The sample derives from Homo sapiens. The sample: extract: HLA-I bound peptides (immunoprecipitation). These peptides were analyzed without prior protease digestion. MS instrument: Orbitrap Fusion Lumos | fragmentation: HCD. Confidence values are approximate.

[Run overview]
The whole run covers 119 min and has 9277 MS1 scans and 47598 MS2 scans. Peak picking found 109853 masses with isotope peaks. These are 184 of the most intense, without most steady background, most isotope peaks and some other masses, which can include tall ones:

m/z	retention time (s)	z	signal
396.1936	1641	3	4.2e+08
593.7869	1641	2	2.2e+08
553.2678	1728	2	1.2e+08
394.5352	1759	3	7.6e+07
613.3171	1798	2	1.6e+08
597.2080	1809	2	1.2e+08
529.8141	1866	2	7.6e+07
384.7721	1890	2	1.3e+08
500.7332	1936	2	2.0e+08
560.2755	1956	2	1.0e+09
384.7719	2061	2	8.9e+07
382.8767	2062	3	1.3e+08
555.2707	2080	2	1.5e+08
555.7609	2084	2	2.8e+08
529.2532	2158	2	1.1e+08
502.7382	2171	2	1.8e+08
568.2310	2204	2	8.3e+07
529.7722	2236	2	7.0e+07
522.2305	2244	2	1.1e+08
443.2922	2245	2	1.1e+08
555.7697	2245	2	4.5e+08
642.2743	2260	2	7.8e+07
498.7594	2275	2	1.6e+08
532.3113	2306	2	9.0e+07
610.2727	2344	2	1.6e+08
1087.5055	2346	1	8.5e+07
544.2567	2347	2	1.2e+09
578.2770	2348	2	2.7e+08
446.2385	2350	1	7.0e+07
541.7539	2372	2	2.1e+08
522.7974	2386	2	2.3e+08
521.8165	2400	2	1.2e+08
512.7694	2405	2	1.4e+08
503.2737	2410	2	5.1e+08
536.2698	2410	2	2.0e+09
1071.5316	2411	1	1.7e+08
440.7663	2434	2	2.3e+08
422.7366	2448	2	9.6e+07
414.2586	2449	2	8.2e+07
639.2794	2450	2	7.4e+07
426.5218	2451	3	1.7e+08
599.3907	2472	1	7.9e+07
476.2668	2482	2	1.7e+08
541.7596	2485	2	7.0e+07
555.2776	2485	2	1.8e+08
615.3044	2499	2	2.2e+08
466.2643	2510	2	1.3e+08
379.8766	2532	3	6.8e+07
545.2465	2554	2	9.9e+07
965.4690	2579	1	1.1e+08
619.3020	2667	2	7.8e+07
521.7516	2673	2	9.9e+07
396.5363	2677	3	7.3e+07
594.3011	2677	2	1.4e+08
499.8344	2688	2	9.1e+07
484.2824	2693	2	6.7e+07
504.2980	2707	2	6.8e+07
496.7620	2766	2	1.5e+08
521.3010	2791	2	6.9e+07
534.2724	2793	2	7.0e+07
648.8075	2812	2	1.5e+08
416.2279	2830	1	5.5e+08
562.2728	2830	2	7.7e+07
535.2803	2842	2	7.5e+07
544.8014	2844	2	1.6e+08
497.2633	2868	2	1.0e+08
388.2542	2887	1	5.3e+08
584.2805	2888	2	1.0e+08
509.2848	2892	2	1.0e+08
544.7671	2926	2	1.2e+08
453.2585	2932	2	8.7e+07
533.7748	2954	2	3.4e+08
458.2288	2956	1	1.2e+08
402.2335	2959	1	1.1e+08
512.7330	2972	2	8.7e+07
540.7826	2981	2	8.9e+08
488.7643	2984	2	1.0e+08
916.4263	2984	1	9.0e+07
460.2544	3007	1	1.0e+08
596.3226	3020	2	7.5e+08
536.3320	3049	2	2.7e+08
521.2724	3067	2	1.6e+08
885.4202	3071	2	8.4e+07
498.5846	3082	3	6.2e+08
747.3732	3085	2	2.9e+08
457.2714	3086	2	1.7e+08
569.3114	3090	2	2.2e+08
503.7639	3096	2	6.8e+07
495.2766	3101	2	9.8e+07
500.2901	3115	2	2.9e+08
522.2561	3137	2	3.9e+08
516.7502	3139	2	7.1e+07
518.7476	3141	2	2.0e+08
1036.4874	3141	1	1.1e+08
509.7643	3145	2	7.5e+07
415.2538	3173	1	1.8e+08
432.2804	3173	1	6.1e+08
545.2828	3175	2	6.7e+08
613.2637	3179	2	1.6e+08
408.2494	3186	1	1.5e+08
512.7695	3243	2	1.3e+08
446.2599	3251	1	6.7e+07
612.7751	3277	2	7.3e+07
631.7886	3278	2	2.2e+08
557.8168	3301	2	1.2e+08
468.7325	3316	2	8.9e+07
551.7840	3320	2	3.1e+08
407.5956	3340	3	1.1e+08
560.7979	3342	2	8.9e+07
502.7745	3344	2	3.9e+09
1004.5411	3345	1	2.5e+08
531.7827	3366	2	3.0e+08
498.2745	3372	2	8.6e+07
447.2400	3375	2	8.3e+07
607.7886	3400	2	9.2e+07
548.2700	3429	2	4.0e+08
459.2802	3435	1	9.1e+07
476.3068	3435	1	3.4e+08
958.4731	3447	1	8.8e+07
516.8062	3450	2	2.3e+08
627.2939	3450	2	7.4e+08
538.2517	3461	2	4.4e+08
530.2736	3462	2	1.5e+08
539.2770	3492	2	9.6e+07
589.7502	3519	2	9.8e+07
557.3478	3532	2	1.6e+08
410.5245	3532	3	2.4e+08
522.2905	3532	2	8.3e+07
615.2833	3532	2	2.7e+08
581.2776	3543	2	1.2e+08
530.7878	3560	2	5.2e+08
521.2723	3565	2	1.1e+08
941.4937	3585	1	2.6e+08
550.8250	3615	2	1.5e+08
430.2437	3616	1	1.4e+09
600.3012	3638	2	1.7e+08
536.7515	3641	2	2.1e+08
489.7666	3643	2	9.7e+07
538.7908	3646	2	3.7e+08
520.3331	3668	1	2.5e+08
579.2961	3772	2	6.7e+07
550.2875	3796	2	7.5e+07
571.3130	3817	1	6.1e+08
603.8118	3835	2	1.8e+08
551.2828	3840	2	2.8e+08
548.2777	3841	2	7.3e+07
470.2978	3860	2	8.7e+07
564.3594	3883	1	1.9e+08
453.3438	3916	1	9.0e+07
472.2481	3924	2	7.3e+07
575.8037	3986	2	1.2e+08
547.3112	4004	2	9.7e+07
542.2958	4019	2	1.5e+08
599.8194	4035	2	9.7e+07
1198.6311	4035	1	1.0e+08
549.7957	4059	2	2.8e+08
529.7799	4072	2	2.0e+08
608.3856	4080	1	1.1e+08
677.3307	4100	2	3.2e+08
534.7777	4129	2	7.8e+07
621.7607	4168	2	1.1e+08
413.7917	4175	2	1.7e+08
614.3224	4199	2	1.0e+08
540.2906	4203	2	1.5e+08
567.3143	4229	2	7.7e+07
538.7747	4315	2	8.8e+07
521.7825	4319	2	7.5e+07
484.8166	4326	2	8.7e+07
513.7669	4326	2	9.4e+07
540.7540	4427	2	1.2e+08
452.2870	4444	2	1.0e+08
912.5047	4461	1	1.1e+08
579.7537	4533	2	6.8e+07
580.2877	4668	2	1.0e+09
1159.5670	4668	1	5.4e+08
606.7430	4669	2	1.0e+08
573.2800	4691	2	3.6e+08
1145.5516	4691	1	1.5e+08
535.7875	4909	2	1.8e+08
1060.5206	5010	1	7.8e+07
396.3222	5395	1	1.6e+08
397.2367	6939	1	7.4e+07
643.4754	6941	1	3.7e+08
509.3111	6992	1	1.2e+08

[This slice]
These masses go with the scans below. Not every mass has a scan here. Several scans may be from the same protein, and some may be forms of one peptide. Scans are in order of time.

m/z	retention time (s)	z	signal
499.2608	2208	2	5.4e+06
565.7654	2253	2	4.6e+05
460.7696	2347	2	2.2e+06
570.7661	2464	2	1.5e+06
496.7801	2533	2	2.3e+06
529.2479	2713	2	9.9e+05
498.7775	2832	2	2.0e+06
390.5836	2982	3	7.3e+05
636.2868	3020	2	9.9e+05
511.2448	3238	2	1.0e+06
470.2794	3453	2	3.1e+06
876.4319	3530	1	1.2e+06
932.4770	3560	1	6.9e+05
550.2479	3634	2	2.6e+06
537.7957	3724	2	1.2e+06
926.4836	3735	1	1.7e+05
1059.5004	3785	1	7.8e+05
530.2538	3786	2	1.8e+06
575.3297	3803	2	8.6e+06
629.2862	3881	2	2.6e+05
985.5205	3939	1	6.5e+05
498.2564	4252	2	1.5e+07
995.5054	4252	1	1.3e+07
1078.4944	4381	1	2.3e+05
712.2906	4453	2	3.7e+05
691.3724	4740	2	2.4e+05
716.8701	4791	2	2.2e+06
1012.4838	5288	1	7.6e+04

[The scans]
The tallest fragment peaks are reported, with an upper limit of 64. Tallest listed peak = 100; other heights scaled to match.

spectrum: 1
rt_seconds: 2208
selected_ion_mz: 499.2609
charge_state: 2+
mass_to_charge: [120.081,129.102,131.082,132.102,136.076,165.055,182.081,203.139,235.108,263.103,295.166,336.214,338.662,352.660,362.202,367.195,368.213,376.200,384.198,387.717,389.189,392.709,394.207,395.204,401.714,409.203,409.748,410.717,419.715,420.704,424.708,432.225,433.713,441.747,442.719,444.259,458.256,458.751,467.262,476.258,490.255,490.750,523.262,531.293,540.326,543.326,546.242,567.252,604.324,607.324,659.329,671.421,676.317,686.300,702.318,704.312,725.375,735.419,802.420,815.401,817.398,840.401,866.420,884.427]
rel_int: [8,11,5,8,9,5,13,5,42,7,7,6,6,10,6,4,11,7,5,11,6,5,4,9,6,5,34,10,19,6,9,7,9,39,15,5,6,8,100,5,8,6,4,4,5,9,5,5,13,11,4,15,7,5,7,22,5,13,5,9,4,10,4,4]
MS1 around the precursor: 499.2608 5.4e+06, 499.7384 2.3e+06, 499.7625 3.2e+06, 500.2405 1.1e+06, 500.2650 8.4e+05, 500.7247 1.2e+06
Sequence: DFKRM[Oxidation]TAL
Certainty: 0.99
From: Carnitine O-palmitoyltransferase 1, liver isoform (CPT1A, P50416)
Peak annotations: immonium F = 120.081 | y1 = 132.102 | y2 = 203.139 | a2 = 235.108 | b2 = 263.103 | y6-CH4SO 2+ = 336.214 | b5-H2O 2+ = 338.662 | y6 2+ = 368.213 | b6-H2O 2+ = 389.189 | y7-CH4SO 2+ = 409.748 | b7-H2O 2+ = 424.708 | b7 2+ = 433.713 | y7 2+ = 441.747 | precursor-CH4SO 2+ = 467.262 | precursor-H2O 2+ = 490.255 | precursor-NH3 2+ = 490.750 | y5-CH4SO = 543.326 | y5 = 607.324 | y6-CH4SO = 671.421 | y6 = 735.419 | b7-CH4SO = 802.420 | b7 = 866.420

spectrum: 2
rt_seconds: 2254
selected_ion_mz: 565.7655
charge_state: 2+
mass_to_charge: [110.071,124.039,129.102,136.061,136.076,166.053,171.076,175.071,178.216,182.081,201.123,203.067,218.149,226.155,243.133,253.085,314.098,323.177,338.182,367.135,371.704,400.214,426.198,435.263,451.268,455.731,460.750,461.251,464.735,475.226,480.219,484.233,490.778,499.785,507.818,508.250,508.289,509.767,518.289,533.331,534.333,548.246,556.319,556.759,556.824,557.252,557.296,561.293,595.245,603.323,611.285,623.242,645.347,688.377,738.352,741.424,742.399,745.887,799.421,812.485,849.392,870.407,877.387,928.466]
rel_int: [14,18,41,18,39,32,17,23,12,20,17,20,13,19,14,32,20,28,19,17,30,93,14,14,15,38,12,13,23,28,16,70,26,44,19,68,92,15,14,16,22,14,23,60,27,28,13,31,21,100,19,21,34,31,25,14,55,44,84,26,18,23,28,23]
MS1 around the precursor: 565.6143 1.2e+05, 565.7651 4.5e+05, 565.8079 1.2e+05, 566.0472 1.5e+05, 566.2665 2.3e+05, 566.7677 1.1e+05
Sequence: DSEGPHGLRY
Certainty: 0.99
From: Gamma-glutamylaminecyclotransferase (GGACT, Q9BVM4)
Peak annotations: immonium H = 110.071 | immonium Y = 136.076 | a2 = 175.071 | y1 = 182.081 | b2 = 203.067 | b3-H2O = 314.098 | y5 2+ = 323.177 | y2 = 338.182 | y6 2+ = 371.704 | y7 2+ = 400.214 | y3 = 451.268 | y8-H2O 2+ = 455.731 | y8 2+ = 464.735 | b9 2+ = 475.226 | y9 2+ = 508.250 | y4 = 508.289 | precursor-H2O 2+ = 556.759 | precursor-NH3 2+ = 557.252 | a6 = 595.245 | b6 = 623.242 | y5 = 645.347 | y6 = 742.399 | y7 = 799.421 | y8 = 928.466

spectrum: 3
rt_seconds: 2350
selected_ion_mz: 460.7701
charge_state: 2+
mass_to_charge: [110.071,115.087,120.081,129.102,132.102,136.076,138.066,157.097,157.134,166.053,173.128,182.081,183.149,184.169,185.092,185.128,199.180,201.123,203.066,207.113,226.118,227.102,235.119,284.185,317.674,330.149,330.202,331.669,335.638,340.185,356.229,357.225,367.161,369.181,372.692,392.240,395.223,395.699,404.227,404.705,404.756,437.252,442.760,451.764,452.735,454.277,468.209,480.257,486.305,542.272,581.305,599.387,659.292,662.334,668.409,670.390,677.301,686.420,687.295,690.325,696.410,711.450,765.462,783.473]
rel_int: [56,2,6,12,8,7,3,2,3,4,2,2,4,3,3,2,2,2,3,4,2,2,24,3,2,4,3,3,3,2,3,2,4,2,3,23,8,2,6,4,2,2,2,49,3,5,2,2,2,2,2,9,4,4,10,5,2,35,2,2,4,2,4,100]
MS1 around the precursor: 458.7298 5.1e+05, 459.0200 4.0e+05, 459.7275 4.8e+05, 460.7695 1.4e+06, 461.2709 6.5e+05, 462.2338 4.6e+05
Sequence: HPSIRPTL
Certainty: 0.99
From: Electron transfer flavoprotein-ubiquinone oxidoreductase, mitochondrial (ETFDH, Q16134)
Peak annotations: immonium H = 110.071 | y1 = 132.102 | int. PS-CO = 157.097 | int. SI-CO = 173.128 | int. PS = 185.092 | int. SI = 201.123 | b2 = 235.119 | y3 = 330.202 | int. SIR = 357.225 | y7 2+ = 392.240 | b7 2+ = 395.223 | precursor-H2O 2+ = 451.764 | int. PSIR = 454.277 | y4 = 486.305 | y5 = 599.387 | y6-H2O = 668.409 | y6 = 686.420 | y7-H2O = 765.462 | y7 = 783.473

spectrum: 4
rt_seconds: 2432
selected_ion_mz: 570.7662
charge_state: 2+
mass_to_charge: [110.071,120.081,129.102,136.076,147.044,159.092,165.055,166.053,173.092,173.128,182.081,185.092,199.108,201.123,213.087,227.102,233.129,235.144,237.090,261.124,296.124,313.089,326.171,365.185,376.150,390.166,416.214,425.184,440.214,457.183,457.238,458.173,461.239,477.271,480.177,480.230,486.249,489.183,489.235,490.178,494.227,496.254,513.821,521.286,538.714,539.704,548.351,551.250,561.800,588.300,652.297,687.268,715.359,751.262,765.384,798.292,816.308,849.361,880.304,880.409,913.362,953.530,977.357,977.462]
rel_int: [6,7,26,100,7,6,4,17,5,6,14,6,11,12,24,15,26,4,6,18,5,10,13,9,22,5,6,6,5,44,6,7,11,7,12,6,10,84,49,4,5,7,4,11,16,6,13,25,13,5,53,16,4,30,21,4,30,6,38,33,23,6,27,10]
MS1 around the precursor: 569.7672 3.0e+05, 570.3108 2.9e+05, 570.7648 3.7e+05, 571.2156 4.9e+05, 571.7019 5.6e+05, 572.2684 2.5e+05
Sequence: YPDITGEKAM[Oxidation]
Certainty: 0.99
From: Cholesteryl ester transfer protein (CETP, P11597)
Peak annotations: immonium Y = 136.076 | y1 = 166.053 | y2-CH4SO = 173.092 | a2 = 233.129 | y2 = 237.090 | b2 = 261.124 | int. PDI = 326.171 | y3 = 365.185 | b3 = 376.150 | int. TGEK = 416.214 | a4 = 461.239 | y9-H2O 2+ = 480.230 | b4 = 489.235 | y4 = 494.227 | y5 = 551.250 | y6-CH4SO = 588.300 | y6 = 652.297 | y7 = 765.384 | y8 = 880.409 | y9 = 977.462

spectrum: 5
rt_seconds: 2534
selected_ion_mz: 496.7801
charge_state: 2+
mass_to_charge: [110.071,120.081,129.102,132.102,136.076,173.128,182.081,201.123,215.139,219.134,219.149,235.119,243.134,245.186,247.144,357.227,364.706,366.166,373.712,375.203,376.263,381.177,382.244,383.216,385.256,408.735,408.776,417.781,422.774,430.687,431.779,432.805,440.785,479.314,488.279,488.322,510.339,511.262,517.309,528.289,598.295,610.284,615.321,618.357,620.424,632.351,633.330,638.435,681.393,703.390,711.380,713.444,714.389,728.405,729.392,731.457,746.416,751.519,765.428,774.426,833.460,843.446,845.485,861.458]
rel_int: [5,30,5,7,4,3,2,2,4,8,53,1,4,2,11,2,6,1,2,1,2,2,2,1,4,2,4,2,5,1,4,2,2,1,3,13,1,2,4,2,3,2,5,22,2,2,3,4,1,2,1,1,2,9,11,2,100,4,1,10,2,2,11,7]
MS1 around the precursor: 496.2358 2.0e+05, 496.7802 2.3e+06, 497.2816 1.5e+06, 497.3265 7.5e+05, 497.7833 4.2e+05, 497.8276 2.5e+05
Sequence: FVQTRAASI
Certainty: 0.99
From: Cholesteryl ester transfer protein (CETP, P11597)
Peak annotations: immonium F = 120.081 | y1 = 132.102 | y2-H2O = 201.123 | y2 = 219.134 | a2 = 219.149 | b2 = 247.144 | y7-H2O 2+ = 364.706 | y7 2+ = 373.712 | b3 = 375.203 | y5 = 517.309 | b5-NH3 = 615.321 | y6 = 618.357 | b5 = 632.351 | b6 = 703.390 | y7-H2O = 728.405 | y7-NH3 = 729.392 | y7 = 746.416 | b7 = 774.426 | a8 = 833.460 | b8-H2O = 843.446 | y8 = 845.485 | b8 = 861.458

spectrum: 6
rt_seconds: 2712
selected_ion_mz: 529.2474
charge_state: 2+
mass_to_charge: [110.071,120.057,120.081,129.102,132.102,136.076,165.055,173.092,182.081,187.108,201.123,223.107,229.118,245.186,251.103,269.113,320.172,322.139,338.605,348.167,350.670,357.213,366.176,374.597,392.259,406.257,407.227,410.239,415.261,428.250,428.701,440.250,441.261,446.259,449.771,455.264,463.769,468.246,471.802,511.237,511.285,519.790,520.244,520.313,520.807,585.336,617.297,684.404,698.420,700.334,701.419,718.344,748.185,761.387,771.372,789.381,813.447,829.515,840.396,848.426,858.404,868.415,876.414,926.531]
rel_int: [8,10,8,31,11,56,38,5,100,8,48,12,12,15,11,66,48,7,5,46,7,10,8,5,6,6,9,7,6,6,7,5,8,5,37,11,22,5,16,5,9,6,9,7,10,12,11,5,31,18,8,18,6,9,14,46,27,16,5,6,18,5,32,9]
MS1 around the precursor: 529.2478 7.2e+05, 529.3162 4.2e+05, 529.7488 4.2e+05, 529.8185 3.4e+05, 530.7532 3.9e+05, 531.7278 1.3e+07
Sequence: KLDEMTASY
Certainty: 0.99
From: IQ motif and SEC7 domain-containing protein 1 (IQSEC1, Q6DN90)
Peak annotations: immonium Y = 136.076 | y1 = 182.081 | y2-H2O = 251.103 | y2 = 269.113 | y3-H2O = 322.139 | b6-H2O 2+ = 350.670 | b3 = 357.213 | b4-H2O = 468.246 | precursor-H2O 2+ = 520.244 | b5 = 617.297 | b6-H2O = 700.334 | b6 = 718.344 | a7 = 761.387 | b7-H2O = 771.372 | b7 = 789.381 | b8-H2O = 858.404 | b8 = 876.414
Probable second peptide in the scan: DIKKQAEIL [z=2] - y1 = 132.102 | b2 = 229.118 | y2 = 245.186 | b6 = 684.404 | y6 = 701.419 | b7 = 813.447 | y7 = 829.515 | b8 = 926.531

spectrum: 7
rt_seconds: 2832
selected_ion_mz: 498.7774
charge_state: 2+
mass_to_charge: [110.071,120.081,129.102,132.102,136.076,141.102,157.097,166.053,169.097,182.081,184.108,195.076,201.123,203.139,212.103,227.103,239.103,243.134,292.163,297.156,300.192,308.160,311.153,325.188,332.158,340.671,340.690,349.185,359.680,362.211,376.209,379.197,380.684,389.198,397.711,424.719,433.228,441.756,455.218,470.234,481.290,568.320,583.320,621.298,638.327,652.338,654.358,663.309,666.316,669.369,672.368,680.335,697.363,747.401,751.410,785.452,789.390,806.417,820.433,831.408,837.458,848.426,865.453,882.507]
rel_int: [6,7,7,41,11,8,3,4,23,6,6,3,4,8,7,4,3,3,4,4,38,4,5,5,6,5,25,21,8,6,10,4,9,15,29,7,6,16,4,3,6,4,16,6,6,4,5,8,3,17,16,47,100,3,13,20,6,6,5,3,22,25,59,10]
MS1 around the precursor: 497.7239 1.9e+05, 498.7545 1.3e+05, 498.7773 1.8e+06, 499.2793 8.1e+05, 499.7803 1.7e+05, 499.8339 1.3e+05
Sequence: NPLRSEPAL
Certainty: 0.99
From: Protein prenyltransferase alpha subunit repeat-containing protein 1 (PTAR1, Q7Z6K3)
Peak annotations: y1 = 132.102 | int. PA-CO = 141.102 | int. PA = 169.097 | a2 = 184.108 | b2-NH3 = 195.076 | y2 = 203.139 | b2 = 212.103 | int. EP = 227.103 | y3 = 300.192 | b3-NH3 = 308.160 | b3 = 325.188 | b6-NH3 2+ = 340.671 | b6 2+ = 349.185 | b7-NH3 2+ = 389.198 | b7 2+ = 397.711 | b8-NH3 2+ = 424.719 | b8 2+ = 433.228 | y8 2+ = 441.756 | int. RSEP = 470.234 | b4 = 481.290 | b5 = 568.320 | int. PLRSE = 583.320 | y6-H2O = 654.358 | a6 = 669.369 | y6 = 672.368 | b6-NH3 = 680.335 | b6 = 697.363 | y7 = 785.452 | a8 = 837.458 | b8-NH3 = 848.426 | b8 = 865.453 | y8 = 882.507

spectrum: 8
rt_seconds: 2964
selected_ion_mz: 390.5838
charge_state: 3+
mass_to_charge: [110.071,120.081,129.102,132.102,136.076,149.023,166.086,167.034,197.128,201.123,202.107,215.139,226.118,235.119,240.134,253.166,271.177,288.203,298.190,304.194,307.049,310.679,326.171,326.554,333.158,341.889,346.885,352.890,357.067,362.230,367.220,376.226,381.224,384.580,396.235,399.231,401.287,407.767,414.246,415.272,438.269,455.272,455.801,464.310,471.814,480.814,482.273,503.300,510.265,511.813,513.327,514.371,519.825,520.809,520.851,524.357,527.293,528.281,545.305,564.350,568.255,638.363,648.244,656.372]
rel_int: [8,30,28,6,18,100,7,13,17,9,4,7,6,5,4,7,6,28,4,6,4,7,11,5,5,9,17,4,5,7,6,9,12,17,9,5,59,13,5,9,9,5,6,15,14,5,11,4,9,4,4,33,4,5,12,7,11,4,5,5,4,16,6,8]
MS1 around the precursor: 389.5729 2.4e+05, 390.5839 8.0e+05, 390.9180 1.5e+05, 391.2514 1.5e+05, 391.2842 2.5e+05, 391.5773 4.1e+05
Sequence: EIREKLIRL
Certainty: 0.99
From: Protein Hook homolog 3 (HOOK3, Q86VS8)
Peak annotations: y1 = 132.102 | a2 = 215.139 | y2-NH3 = 271.177 | y2 = 288.203 | b6-H2O 2+ = 376.226 | b3-H2O = 381.224 | precursor-H2O 3+ = 384.580 | int. REK-H2O = 396.235 | b3 = 399.231 | y3 = 401.287 | int. REK = 414.246 | y7 2+ = 464.310 | b4-H2O = 510.265 | y4 = 514.371 | b8 2+ = 519.825 | y8 2+ = 520.851 | b4 = 528.281 | b5-H2O = 638.363 | b5 = 656.372

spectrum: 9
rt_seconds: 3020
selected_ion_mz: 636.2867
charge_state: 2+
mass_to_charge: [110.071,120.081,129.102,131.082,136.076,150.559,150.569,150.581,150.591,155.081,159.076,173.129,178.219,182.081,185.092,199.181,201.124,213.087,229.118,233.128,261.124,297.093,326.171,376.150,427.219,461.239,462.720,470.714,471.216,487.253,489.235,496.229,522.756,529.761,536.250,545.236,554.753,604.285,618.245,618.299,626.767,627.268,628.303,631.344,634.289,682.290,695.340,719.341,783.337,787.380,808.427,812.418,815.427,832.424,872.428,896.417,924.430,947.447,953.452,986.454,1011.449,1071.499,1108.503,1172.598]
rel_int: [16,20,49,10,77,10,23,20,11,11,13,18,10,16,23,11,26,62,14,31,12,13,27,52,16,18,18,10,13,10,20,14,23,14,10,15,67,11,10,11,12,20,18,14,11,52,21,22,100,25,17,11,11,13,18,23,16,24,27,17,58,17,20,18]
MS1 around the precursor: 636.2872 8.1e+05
Against scan 4, this peptide measures about 131.04 Da heavier. Recurring here: scan 4's b2, b3 and b4. Moved by the same mass: that scan's y1 to 297.093 (y2 here), y3 to 496.229 (y4 here), y5 to 682.290 (y6 here), y6 to 783.337 (y7 here), y7 to 896.417 (y8 here).
Sequence: YPDITGEKAM[Oxidation]M
Certainty: 0.55
Competing matches: YPDITGEKAMM[Oxidation] (confidence 0.40)
Same sequence; the site is what is uncertain.
From: Cholesteryl ester transfer protein (CETP, P11597)
Peak annotations, taking the likeliest candidate: immonium Y = 136.076 | a2 = 233.128 | b2 = 261.124 | y2 = 297.093 | int. PDI = 326.171 | b3 = 376.150 | int. PDIT = 427.219 | a4 = 461.239 | b4 = 489.235 | y4 = 496.229 | y10-CH4SO 2+ = 522.756 | y10 2+ = 554.753 | precursor-CH4SO 2+ = 604.285 | y6 = 682.290 | y7-CH4SO = 719.341 | y7 = 783.337 | y8-CH4SO = 832.424 | y8 = 896.417 | y9-CH4SO = 947.447 | y9 = 1011.449 | y10 = 1108.503

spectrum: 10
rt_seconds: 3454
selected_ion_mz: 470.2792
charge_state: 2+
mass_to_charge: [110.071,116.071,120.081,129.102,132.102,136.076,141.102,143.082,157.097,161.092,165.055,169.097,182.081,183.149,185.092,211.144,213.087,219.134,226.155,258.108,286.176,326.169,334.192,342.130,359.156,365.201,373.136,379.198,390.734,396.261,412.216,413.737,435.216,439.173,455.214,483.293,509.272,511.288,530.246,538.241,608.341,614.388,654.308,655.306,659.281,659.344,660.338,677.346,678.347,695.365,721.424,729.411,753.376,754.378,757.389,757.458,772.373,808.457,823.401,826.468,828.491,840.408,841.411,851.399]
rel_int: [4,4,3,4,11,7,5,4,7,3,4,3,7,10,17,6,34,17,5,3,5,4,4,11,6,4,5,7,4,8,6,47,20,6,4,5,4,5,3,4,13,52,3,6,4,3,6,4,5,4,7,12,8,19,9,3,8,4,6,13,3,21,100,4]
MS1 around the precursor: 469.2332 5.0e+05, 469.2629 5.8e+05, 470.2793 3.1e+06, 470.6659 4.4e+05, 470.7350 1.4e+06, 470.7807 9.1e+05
Sequence: LPDPKAVSL
Certainty: 0.99
From: Ubiquitin carboxyl-terminal hydrolase 34 (USP34, Q70CQ2)
Peak annotations: y1 = 132.102 | a2 = 183.149 | b2 = 211.144 | y2 = 219.134 | b3 = 326.169 | int. PKAV = 396.261 | y8 2+ = 413.737 | int. PKAVS = 483.293 | int. PDPKA = 509.272 | int. PDPKAV = 608.341 | y6 = 614.388 | b7 = 721.424 | y7 = 729.411 | b8 = 808.457 | y8 = 826.468

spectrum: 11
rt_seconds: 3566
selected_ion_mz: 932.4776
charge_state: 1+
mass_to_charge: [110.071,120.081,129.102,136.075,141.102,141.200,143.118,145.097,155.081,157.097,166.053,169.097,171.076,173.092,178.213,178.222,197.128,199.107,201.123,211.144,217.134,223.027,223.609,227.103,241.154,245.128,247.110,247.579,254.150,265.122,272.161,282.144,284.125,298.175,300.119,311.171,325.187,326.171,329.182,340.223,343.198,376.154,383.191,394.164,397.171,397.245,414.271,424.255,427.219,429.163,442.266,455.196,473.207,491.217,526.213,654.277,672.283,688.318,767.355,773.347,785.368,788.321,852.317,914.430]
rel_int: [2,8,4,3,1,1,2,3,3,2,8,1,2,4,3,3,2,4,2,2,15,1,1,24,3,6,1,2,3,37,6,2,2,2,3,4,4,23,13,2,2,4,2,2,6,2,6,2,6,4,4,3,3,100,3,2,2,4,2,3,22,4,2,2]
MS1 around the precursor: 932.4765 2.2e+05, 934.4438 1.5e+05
Sequence: TAVGIPEVM[Oxidation]
Certainty: 0.99
From: Cholesteryl ester transfer protein (CETP, P11597)
Peak annotations: int. VG-CO = 129.102 | a2 = 145.097 | int. VG = 157.097 | y1 = 166.053 | b2 = 173.092 | int. PE-CO = 199.107 | y2-CH4SO = 201.123 | int. IP = 211.144 | int. PE = 227.103 | y2-H2O = 247.110 | y2 = 265.122 | b3 = 272.161 | b4-H2O = 311.171 | int. PEV = 326.171 | b4 = 329.182 | y3-H2O = 376.154 | y3 = 394.164 | a5 = 414.271 | b5-H2O = 424.255 | y4-CH4SO = 427.219 | b5 = 442.266 | y4-H2O = 473.207 | y4 = 491.217

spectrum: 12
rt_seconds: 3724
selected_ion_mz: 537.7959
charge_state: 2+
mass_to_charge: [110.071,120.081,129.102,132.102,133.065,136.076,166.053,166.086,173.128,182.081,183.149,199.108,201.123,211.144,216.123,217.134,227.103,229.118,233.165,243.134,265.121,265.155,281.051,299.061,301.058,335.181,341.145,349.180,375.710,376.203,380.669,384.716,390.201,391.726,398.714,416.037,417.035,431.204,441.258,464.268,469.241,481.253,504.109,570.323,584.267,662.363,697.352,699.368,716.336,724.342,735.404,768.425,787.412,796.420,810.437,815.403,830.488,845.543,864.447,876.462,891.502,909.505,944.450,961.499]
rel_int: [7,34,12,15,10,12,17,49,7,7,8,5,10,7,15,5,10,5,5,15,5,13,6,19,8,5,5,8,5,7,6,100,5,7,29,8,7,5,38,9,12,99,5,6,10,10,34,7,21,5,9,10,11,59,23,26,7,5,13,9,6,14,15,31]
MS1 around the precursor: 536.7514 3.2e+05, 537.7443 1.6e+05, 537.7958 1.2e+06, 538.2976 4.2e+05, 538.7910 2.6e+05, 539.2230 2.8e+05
Sequence: IPENKDLVF
Certainty: 0.99
From: Angiopoietin-related protein 3 (ANGPTL3, Q9Y5C1)
Peak annotations: immonium F = 120.081 | y1 = 166.086 | a2 = 183.149 | b2 = 211.144 | y2 = 265.155 | int. PEN = 341.145 | b6 2+ = 349.180 | int. PENK = 469.241 | y8 2+ = 481.253 | int. PENKD = 584.267 | b6 = 697.352 | y6 = 735.404 | b7 = 810.437 | y7 = 864.447 | b8-H2O = 891.502 | b8 = 909.505 | y8 = 961.499

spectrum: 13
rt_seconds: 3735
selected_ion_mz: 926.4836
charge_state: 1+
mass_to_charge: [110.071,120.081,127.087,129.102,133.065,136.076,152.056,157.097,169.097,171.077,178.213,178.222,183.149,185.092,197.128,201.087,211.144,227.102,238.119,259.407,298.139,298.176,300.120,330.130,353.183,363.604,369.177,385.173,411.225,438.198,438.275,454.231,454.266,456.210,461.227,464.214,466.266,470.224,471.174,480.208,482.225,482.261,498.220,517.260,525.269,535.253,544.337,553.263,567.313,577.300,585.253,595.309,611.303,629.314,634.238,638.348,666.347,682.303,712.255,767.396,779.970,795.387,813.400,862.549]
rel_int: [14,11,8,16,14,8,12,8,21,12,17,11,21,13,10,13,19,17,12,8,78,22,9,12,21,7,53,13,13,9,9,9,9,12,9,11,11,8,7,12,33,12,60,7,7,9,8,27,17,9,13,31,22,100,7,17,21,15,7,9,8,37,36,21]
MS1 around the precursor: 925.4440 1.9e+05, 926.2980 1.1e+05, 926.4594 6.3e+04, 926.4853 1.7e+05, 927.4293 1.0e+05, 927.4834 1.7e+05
Sequence: LPSPAEAEL
Certainty: 0.99
From: Zinc finger homeobox protein 3 (ZFHX3, Q15911)
Peak annotations: a2 = 183.149 | b2 = 211.144 | int. PAE = 298.139 | b3 = 298.176 | int. EAE = 330.130 | int. PSPA = 353.183 | int. PAEA = 369.177 | int. SPAE = 385.173 | a5 = 438.275 | y4 = 461.227 | b5 = 466.266 | int. PSPAE = 482.225 | int. PAEAE = 498.220 | int. PSPAEA = 553.263 | a6 = 567.313 | b6-H2O = 577.300 | b6 = 595.309 | y6-H2O = 611.303 | y6 = 629.314 | a7 = 638.348 | b7 = 666.347 | a8 = 767.396 | b8 = 795.387 | y8 = 813.400

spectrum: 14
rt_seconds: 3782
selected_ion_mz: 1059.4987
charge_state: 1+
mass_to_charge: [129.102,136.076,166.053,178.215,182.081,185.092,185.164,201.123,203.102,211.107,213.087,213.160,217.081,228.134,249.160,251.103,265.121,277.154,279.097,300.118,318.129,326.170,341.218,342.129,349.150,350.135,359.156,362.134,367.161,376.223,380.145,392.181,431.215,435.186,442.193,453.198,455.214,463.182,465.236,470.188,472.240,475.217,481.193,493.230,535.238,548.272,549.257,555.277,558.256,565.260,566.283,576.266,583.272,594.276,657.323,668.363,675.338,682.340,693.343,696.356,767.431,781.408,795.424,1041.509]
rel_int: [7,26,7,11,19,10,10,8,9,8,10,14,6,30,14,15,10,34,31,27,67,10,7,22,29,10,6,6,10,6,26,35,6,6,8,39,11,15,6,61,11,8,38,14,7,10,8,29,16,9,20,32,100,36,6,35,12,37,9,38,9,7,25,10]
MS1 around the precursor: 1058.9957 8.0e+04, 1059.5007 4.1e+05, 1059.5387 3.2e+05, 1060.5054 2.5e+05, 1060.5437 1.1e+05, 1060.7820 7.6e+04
Sequence: TTDYLVQGY
Certainty: 0.99
From: C3 and PZP-like alpha-2-macroglobulin domain-containing protein 8 (CPAMD8, Q8IZJ3)
Peak annotations: immonium Y = 136.076 | y1 = 182.081 | b2 = 203.102 | b3 = 318.129 | int. LVQ = 341.218 | y3-H2O = 349.150 | int. TDY-H2O = 362.134 | y3 = 367.161 | int. YLV = 376.223 | int. TDY = 380.145 | int. DYL = 392.181 | a4 = 453.198 | b4-H2O = 463.182 | b4 = 481.193 | int. TDYL = 493.230 | a5 = 566.283 | b5-H2O = 576.266 | b5 = 594.276 | b6-H2O = 675.338 | b6 = 693.343
Probable second peptide in the scan: IPDEQIVVM[Oxidation] [z=1] - y1 = 166.053 | y2 = 265.121 | b3 = 326.170 | b4 = 455.214 | b5 = 583.272 | b6 = 696.356 | b7 = 795.424

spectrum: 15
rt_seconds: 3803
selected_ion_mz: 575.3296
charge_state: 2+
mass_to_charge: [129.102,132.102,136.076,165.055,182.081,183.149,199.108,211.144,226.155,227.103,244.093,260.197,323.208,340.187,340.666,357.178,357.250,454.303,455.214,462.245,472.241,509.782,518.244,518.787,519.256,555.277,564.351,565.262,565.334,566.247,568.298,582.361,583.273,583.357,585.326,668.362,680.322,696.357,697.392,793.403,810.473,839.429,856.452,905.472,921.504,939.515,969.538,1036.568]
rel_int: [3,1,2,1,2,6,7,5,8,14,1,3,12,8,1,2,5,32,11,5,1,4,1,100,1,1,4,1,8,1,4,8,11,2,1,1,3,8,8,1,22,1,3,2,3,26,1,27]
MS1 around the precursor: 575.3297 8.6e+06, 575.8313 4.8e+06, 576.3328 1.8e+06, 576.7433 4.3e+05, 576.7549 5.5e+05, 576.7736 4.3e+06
Sequence: IPELDQPPKL
Certainty: 0.99
From: Platelet glycoprotein Ib alpha chain (GP1BA, P07359)
Peak annotations: y1 = 132.102 | a2 = 183.149 | int. PE-CO = 199.108 | b2 = 211.144 | int. PK = 226.155 | int. PE = 227.103 | int. DQ = 244.093 | y2 = 260.197 | int. PPK = 323.208 | b3 = 340.187 | int. LDQ = 357.178 | y3 = 357.250 | y4 = 454.303 | int. PELD = 455.214 | b9 2+ = 509.782 | y9 2+ = 518.787 | y5-NH3 = 565.334 | b5 = 568.298 | y5 = 582.361 | int. PELDQ = 583.273 | a6 = 668.362 | int. PELDQP = 680.322 | b6 = 696.357 | y6 = 697.392 | b7 = 793.403 | y7 = 810.473 | y8-H2O = 921.504 | y8 = 939.515 | y9 = 1036.568

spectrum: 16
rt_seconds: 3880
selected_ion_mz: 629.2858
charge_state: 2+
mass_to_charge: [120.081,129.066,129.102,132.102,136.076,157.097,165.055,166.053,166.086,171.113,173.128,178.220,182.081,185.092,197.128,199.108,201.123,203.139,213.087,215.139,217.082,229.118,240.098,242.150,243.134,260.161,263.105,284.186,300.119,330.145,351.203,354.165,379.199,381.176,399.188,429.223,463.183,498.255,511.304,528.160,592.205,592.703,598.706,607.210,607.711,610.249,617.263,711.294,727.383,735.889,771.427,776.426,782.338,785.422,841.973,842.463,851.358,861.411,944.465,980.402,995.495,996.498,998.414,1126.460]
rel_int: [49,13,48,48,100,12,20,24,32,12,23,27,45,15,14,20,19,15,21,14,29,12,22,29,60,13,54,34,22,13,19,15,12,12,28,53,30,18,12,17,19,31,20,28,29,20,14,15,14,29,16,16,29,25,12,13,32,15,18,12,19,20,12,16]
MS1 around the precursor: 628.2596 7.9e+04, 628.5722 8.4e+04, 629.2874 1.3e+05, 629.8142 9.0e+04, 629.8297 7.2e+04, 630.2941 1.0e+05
Sequence: FPSYDTASEQL
Certainty: 0.99
From: Poly(A)-specific ribonuclease PARN (PARN, O95453)
Peak annotations: immonium F = 120.081 | y1 = 132.102 | immonium Y = 136.076 | y2-H2O = 242.150 | y2-NH3 = 243.134 | y2 = 260.161 | int. PSYD = 463.183 | b5 = 610.249 | b6 = 711.294 | b7 = 782.338 | b8-H2O = 851.358 | b9-H2O = 980.402 | b9 = 998.414 | b10 = 1126.460

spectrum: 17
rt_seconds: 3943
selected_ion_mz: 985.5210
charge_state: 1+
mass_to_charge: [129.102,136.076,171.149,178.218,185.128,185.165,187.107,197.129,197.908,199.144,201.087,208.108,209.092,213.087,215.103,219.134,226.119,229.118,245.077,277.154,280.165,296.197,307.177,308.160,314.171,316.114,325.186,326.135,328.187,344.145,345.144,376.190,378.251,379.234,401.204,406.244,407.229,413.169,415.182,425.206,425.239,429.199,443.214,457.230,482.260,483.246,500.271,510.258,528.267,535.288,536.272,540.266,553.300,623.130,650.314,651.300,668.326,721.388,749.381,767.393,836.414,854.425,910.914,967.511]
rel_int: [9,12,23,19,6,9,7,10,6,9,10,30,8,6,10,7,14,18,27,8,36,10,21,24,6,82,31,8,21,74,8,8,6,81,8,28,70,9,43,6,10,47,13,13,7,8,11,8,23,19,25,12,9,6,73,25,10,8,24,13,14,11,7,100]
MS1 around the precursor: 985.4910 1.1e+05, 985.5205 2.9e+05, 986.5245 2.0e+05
Sequence: QPVVEDVSL
Certainty: 0.99
From: von Willebrand factor A domain-containing protein 5A (VWA5A, O00534)
Peak annotations: y2 = 219.134 | b2 = 226.119 | int. PVV = 296.197 | b3 = 325.186 | int. VED-H2O = 326.135 | int. VVE = 328.187 | int. VED = 344.145 | b4-H2O = 406.244 | b4-NH3 = 407.229 | int. PVVE = 425.239 | int. VVED = 443.214 | b5-H2O = 535.288 | b5-NH3 = 536.272 | int. PVVED = 540.266 | b5 = 553.300 | b6-H2O = 650.314 | b6-NH3 = 651.300 | b6 = 668.326 | b7-H2O = 749.381 | b7 = 767.393 | b8-H2O = 836.414 | b8 = 854.425 | precursor-H2O = 967.511

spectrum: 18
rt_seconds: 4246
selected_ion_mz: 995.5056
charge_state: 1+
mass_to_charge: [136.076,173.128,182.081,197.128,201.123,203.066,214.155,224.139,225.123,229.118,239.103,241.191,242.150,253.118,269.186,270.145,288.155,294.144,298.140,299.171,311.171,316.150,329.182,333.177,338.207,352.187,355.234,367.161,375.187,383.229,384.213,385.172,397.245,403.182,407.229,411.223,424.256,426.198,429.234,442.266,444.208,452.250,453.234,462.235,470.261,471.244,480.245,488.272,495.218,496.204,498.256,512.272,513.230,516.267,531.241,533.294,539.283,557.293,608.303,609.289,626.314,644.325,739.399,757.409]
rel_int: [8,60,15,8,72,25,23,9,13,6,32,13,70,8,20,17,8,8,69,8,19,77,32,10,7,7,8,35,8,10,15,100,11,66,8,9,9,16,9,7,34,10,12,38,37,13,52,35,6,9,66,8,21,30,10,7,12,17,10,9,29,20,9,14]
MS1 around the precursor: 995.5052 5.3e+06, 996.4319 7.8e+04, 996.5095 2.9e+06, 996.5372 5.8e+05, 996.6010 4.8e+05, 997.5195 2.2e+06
Sequence: SIDSLQLGY
Certainty: 0.99
From: Carnitine O-palmitoyltransferase 1, liver isoform (CPT1A, P50416)
Peak annotations: immonium Y = 136.076 | a2 = 173.128 | y1 = 182.081 | b2 = 201.123 | int. DS = 203.066 | int. LQ-CO = 214.155 | int. ID = 229.118 | y2 = 239.103 | int. LQ = 242.150 | a3 = 288.155 | int. QLG = 299.171 | int. SLQ-H2O = 311.171 | b3 = 316.150 | int. SLQ = 329.182 | y3 = 352.187 | int. LQL = 355.234 | a4 = 375.187 | b4-H2O = 385.172 | b4 = 403.182 | int. IDSL = 429.234 | int. SLQL = 442.266 | int. DSLQ = 444.208 | y4-H2O = 462.235 | y4 = 480.245 | a5 = 488.272 | b5-H2O = 498.256 | b5 = 516.267 | b6-H2O = 626.314 | b6 = 644.325 | b7-H2O = 739.399 | b7 = 757.409

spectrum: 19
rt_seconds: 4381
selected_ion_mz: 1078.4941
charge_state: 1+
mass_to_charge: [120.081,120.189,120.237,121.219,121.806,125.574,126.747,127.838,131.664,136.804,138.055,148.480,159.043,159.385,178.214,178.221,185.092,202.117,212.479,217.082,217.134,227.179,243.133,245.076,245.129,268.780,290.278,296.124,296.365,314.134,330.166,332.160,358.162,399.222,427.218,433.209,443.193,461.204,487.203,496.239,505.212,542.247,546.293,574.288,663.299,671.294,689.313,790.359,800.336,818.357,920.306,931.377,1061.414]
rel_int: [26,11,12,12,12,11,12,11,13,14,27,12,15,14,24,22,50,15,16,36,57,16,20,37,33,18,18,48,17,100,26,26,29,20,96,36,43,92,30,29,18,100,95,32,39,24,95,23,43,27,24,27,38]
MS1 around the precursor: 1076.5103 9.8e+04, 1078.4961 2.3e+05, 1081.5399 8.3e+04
Sequence: FPSELDEEL
Certainty: 0.99
From: Zinc finger homeobox protein 3 (ZFHX3, Q15911)
Peak annotations: immonium F = 120.081 | a2 = 217.134 | y2-H2O = 243.133 | b2 = 245.129 | int. PSE-H2O = 296.124 | int. PSE = 314.134 | int. SEL = 330.166 | b3 = 332.160 | int. ELD = 358.162 | int. PSEL = 427.218 | a4 = 433.209 | b4-H2O = 443.193 | b4 = 461.204 | y4-H2O = 487.203 | y4 = 505.212 | int. PSELD = 542.247 | a5 = 546.293 | b5 = 574.288 | b6 = 689.313 | a7 = 790.359 | b7 = 818.357

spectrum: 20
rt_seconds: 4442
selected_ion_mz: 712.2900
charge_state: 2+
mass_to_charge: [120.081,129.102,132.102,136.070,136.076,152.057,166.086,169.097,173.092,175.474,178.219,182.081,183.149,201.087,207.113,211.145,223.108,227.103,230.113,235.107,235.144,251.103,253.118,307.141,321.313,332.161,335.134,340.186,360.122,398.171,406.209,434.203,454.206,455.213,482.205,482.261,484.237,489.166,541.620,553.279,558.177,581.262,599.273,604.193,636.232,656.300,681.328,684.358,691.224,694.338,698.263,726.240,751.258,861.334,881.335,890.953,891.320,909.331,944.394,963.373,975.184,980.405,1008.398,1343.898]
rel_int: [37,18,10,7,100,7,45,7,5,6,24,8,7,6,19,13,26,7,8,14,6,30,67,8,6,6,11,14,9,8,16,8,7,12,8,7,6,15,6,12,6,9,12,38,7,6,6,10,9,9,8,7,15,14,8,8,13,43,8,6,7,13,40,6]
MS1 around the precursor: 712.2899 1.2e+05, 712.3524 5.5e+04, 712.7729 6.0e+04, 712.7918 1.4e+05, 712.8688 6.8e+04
Sequence: FPM[Oxidation]DEDSAVYSF
Certainty: 0.99
From: von Willebrand factor A domain-containing protein 5A (VWA5A, O00534)
Peak annotations: immonium F = 120.081 | immonium Y = 136.076 | y1 = 166.086 | int. YS-CO = 223.108 | y2-H2O = 235.107 | int. YS = 251.103 | y2 = 253.118 | int. PM[Oxidation]D = 360.122 | y3-H2O = 398.171 | int. PM[Oxidation]DE = 489.166 | int. PM[Oxidation]DED = 604.193 | b5 = 636.232 | int. PM[Oxidation]DEDS = 691.224 | b6 = 751.258 | a8 = 881.335 | b8-H2O = 891.320 | b8 = 909.331 | b9-CH4SO = 944.394 | a9 = 980.405 | b9 = 1008.398

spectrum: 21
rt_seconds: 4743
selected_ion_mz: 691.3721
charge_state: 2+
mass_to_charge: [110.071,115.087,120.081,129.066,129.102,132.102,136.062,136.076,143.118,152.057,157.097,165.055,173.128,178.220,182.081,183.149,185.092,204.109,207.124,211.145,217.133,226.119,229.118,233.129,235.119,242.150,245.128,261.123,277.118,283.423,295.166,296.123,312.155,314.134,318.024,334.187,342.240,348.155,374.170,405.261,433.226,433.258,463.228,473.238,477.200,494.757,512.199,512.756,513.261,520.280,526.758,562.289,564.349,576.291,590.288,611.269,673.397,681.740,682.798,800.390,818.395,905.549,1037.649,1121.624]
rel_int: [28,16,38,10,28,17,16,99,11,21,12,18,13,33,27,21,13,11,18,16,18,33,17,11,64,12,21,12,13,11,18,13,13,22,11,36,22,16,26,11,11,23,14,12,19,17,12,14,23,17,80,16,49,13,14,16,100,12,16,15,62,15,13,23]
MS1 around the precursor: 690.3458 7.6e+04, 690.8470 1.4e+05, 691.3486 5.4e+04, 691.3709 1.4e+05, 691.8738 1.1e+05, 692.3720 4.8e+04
Sequence: YPSEILDPHVVL
Certainty: 0.98
From: Nuclear pore complex protein Nup88 (NUP88, Q99567)
Peak annotations: immonium H = 110.071 | y1 = 132.102 | immonium Y = 136.076 | a2 = 233.129 | b2 = 261.123 | int. PSE-H2O = 296.123 | int. PSE = 314.134 | int. PHV = 334.187 | b3 = 348.155 | int. PHVV = 433.258 | int. LDPH = 463.228 | b4 = 477.200 | b9 2+ = 526.758 | a5 = 562.289 | y5 = 564.349 | b10 2+ = 576.291 | b5 = 590.288 | b7-H2O = 800.390 | b7 = 818.395 | y8 = 905.549 | y10 = 1121.624

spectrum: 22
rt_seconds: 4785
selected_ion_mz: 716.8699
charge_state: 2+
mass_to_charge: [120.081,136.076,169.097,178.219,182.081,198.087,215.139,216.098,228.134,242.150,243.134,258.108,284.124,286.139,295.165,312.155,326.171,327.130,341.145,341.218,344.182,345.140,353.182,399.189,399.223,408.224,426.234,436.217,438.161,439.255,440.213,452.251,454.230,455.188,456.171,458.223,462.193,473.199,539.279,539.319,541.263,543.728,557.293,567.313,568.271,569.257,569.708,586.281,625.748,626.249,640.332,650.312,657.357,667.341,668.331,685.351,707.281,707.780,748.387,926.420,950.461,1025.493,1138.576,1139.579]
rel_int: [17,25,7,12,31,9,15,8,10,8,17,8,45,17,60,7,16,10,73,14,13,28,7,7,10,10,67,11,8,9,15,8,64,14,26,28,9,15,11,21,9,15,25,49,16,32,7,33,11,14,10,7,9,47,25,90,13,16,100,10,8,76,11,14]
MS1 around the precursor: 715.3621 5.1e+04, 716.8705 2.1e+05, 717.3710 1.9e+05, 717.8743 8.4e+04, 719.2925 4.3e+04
Sequence: QSEQLVPADGILY
Certainty: 0.99
From: Thymidine phosphorylase (TYMP, P19971)
Peak annotations: immonium Y = 136.076 | int. PA = 169.097 | y1 = 182.081 | b2-H2O = 198.087 | b2 = 216.098 | int. QL = 242.150 | int. EQ = 258.108 | int. PAD = 284.124 | int. DGI = 286.139 | y2 = 295.165 | b3-H2O = 327.130 | int. PADG = 341.145 | int. QLV = 341.218 | b3 = 345.140 | int. DGIL = 399.223 | int. PADGI = 454.230 | b4-H2O = 455.188 | b4-NH3 = 456.171 | int. SEQL = 458.223 | b4 = 473.199 | int. PADGIL = 567.313 | b5-H2O = 568.271 | b5-NH3 = 569.257 | b5 = 586.281 | a6 = 657.357 | b6-H2O = 667.341 | b6-NH3 = 668.331 | b6 = 685.351 | y7 = 748.387 | b9-H2O = 950.461 | b10 = 1025.493 | b11 = 1138.576 | b11 isotope = 1139.579

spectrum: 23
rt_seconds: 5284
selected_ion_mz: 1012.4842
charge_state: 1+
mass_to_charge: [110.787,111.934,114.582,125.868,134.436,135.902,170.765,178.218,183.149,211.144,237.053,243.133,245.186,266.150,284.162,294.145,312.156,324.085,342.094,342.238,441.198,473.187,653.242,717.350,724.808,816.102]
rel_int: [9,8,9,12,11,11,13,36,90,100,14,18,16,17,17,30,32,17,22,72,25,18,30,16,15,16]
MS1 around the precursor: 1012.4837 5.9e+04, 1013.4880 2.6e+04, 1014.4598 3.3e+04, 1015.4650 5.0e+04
Sequence: [Gln->pyro-Glu]-QSIEDDPLL
Certainty: 0.95
From: Transmembrane protein 192 (TMEM192, Q8IY95)
Peak annotations: y2 = 245.186 | a3 = 284.162 | b3 = 312.156 | y3 = 342.238 | b4 = 441.198 | int. IEDD = 473.187 | b6-H2O = 653.242

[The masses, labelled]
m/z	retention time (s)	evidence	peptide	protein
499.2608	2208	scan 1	DFKRM[Oxidation]TAL	CPT1A
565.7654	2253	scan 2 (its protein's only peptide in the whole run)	DSEGPHGLRY	GGACT (rests on one peptide)
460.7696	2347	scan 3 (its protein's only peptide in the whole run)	HPSIRPTL	ETFDH (rests on one peptide)
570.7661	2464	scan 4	YPDITGEKAM[Oxidation]	CETP
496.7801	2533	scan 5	FVQTRAASI	CETP
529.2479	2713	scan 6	KLDEMTASY	IQSEC1
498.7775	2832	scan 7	NPLRSEPAL	PTAR1
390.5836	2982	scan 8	EIREKLIRL	HOOK3
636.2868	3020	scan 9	YPDITGEKAM[Oxidation]M (site uncertain)	CETP
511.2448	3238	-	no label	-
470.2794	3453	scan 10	LPDPKAVSL	USP34
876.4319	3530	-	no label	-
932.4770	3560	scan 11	TAVGIPEVM[Oxidation]	CETP
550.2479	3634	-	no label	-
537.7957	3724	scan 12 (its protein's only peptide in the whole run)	IPENKDLVF	ANGPTL3 (rests on one peptide)
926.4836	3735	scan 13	LPSPAEAEL	ZFHX3
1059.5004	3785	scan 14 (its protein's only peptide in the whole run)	TTDYLVQGY	CPAMD8 (rests on one peptide)
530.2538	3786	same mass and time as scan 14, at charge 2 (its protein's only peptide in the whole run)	TTDYLVQGY	CPAMD8 (rests on one peptide)
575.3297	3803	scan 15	IPELDQPPKL	GP1BA
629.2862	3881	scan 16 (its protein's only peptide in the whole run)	FPSYDTASEQL	PARN (rests on one peptide)
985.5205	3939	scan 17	QPVVEDVSL	VWA5A
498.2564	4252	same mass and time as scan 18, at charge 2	SIDSLQLGY	CPT1A
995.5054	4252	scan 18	SIDSLQLGY	CPT1A
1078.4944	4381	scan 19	FPSELDEEL	ZFHX3
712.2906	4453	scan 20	FPM[Oxidation]DEDSAVYSF	VWA5A
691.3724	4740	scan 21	YPSEILDPHVVL	NUP88
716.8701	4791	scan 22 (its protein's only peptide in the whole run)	QSEQLVPADGILY	TYMP (rests on one peptide)
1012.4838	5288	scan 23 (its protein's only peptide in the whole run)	[Gln->pyro-Glu]-QSIEDDPLL	TMEM192 (rests on one peptide)

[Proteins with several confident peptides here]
- Scans 1 and 18: 2 peptides of Carnitine O-palmitoyltransferase 1, liver isoform (CPT1A, P50416). These scans cover residues 198-205 and 490-498 of its 773 residues.
- Scans 4, 5, 9 and 11: 4 peptides of Cholesteryl ester transfer protein (CETP, P11597). These scans cover residues 57-67, 214-222 and 431-439 of its 493 residues.
- Scans 13 and 19: 2 peptides of Zinc finger homeobox protein 3 (ZFHX3, Q15911). These scans cover residues 495-503 and 853-861 of its 3703 residues.
- Scans 17 and 20: 2 peptides of von Willebrand factor A domain-containing protein 5A (VWA5A, O00534). These scans cover residues 53-64 and 463-471 of its 786 residues.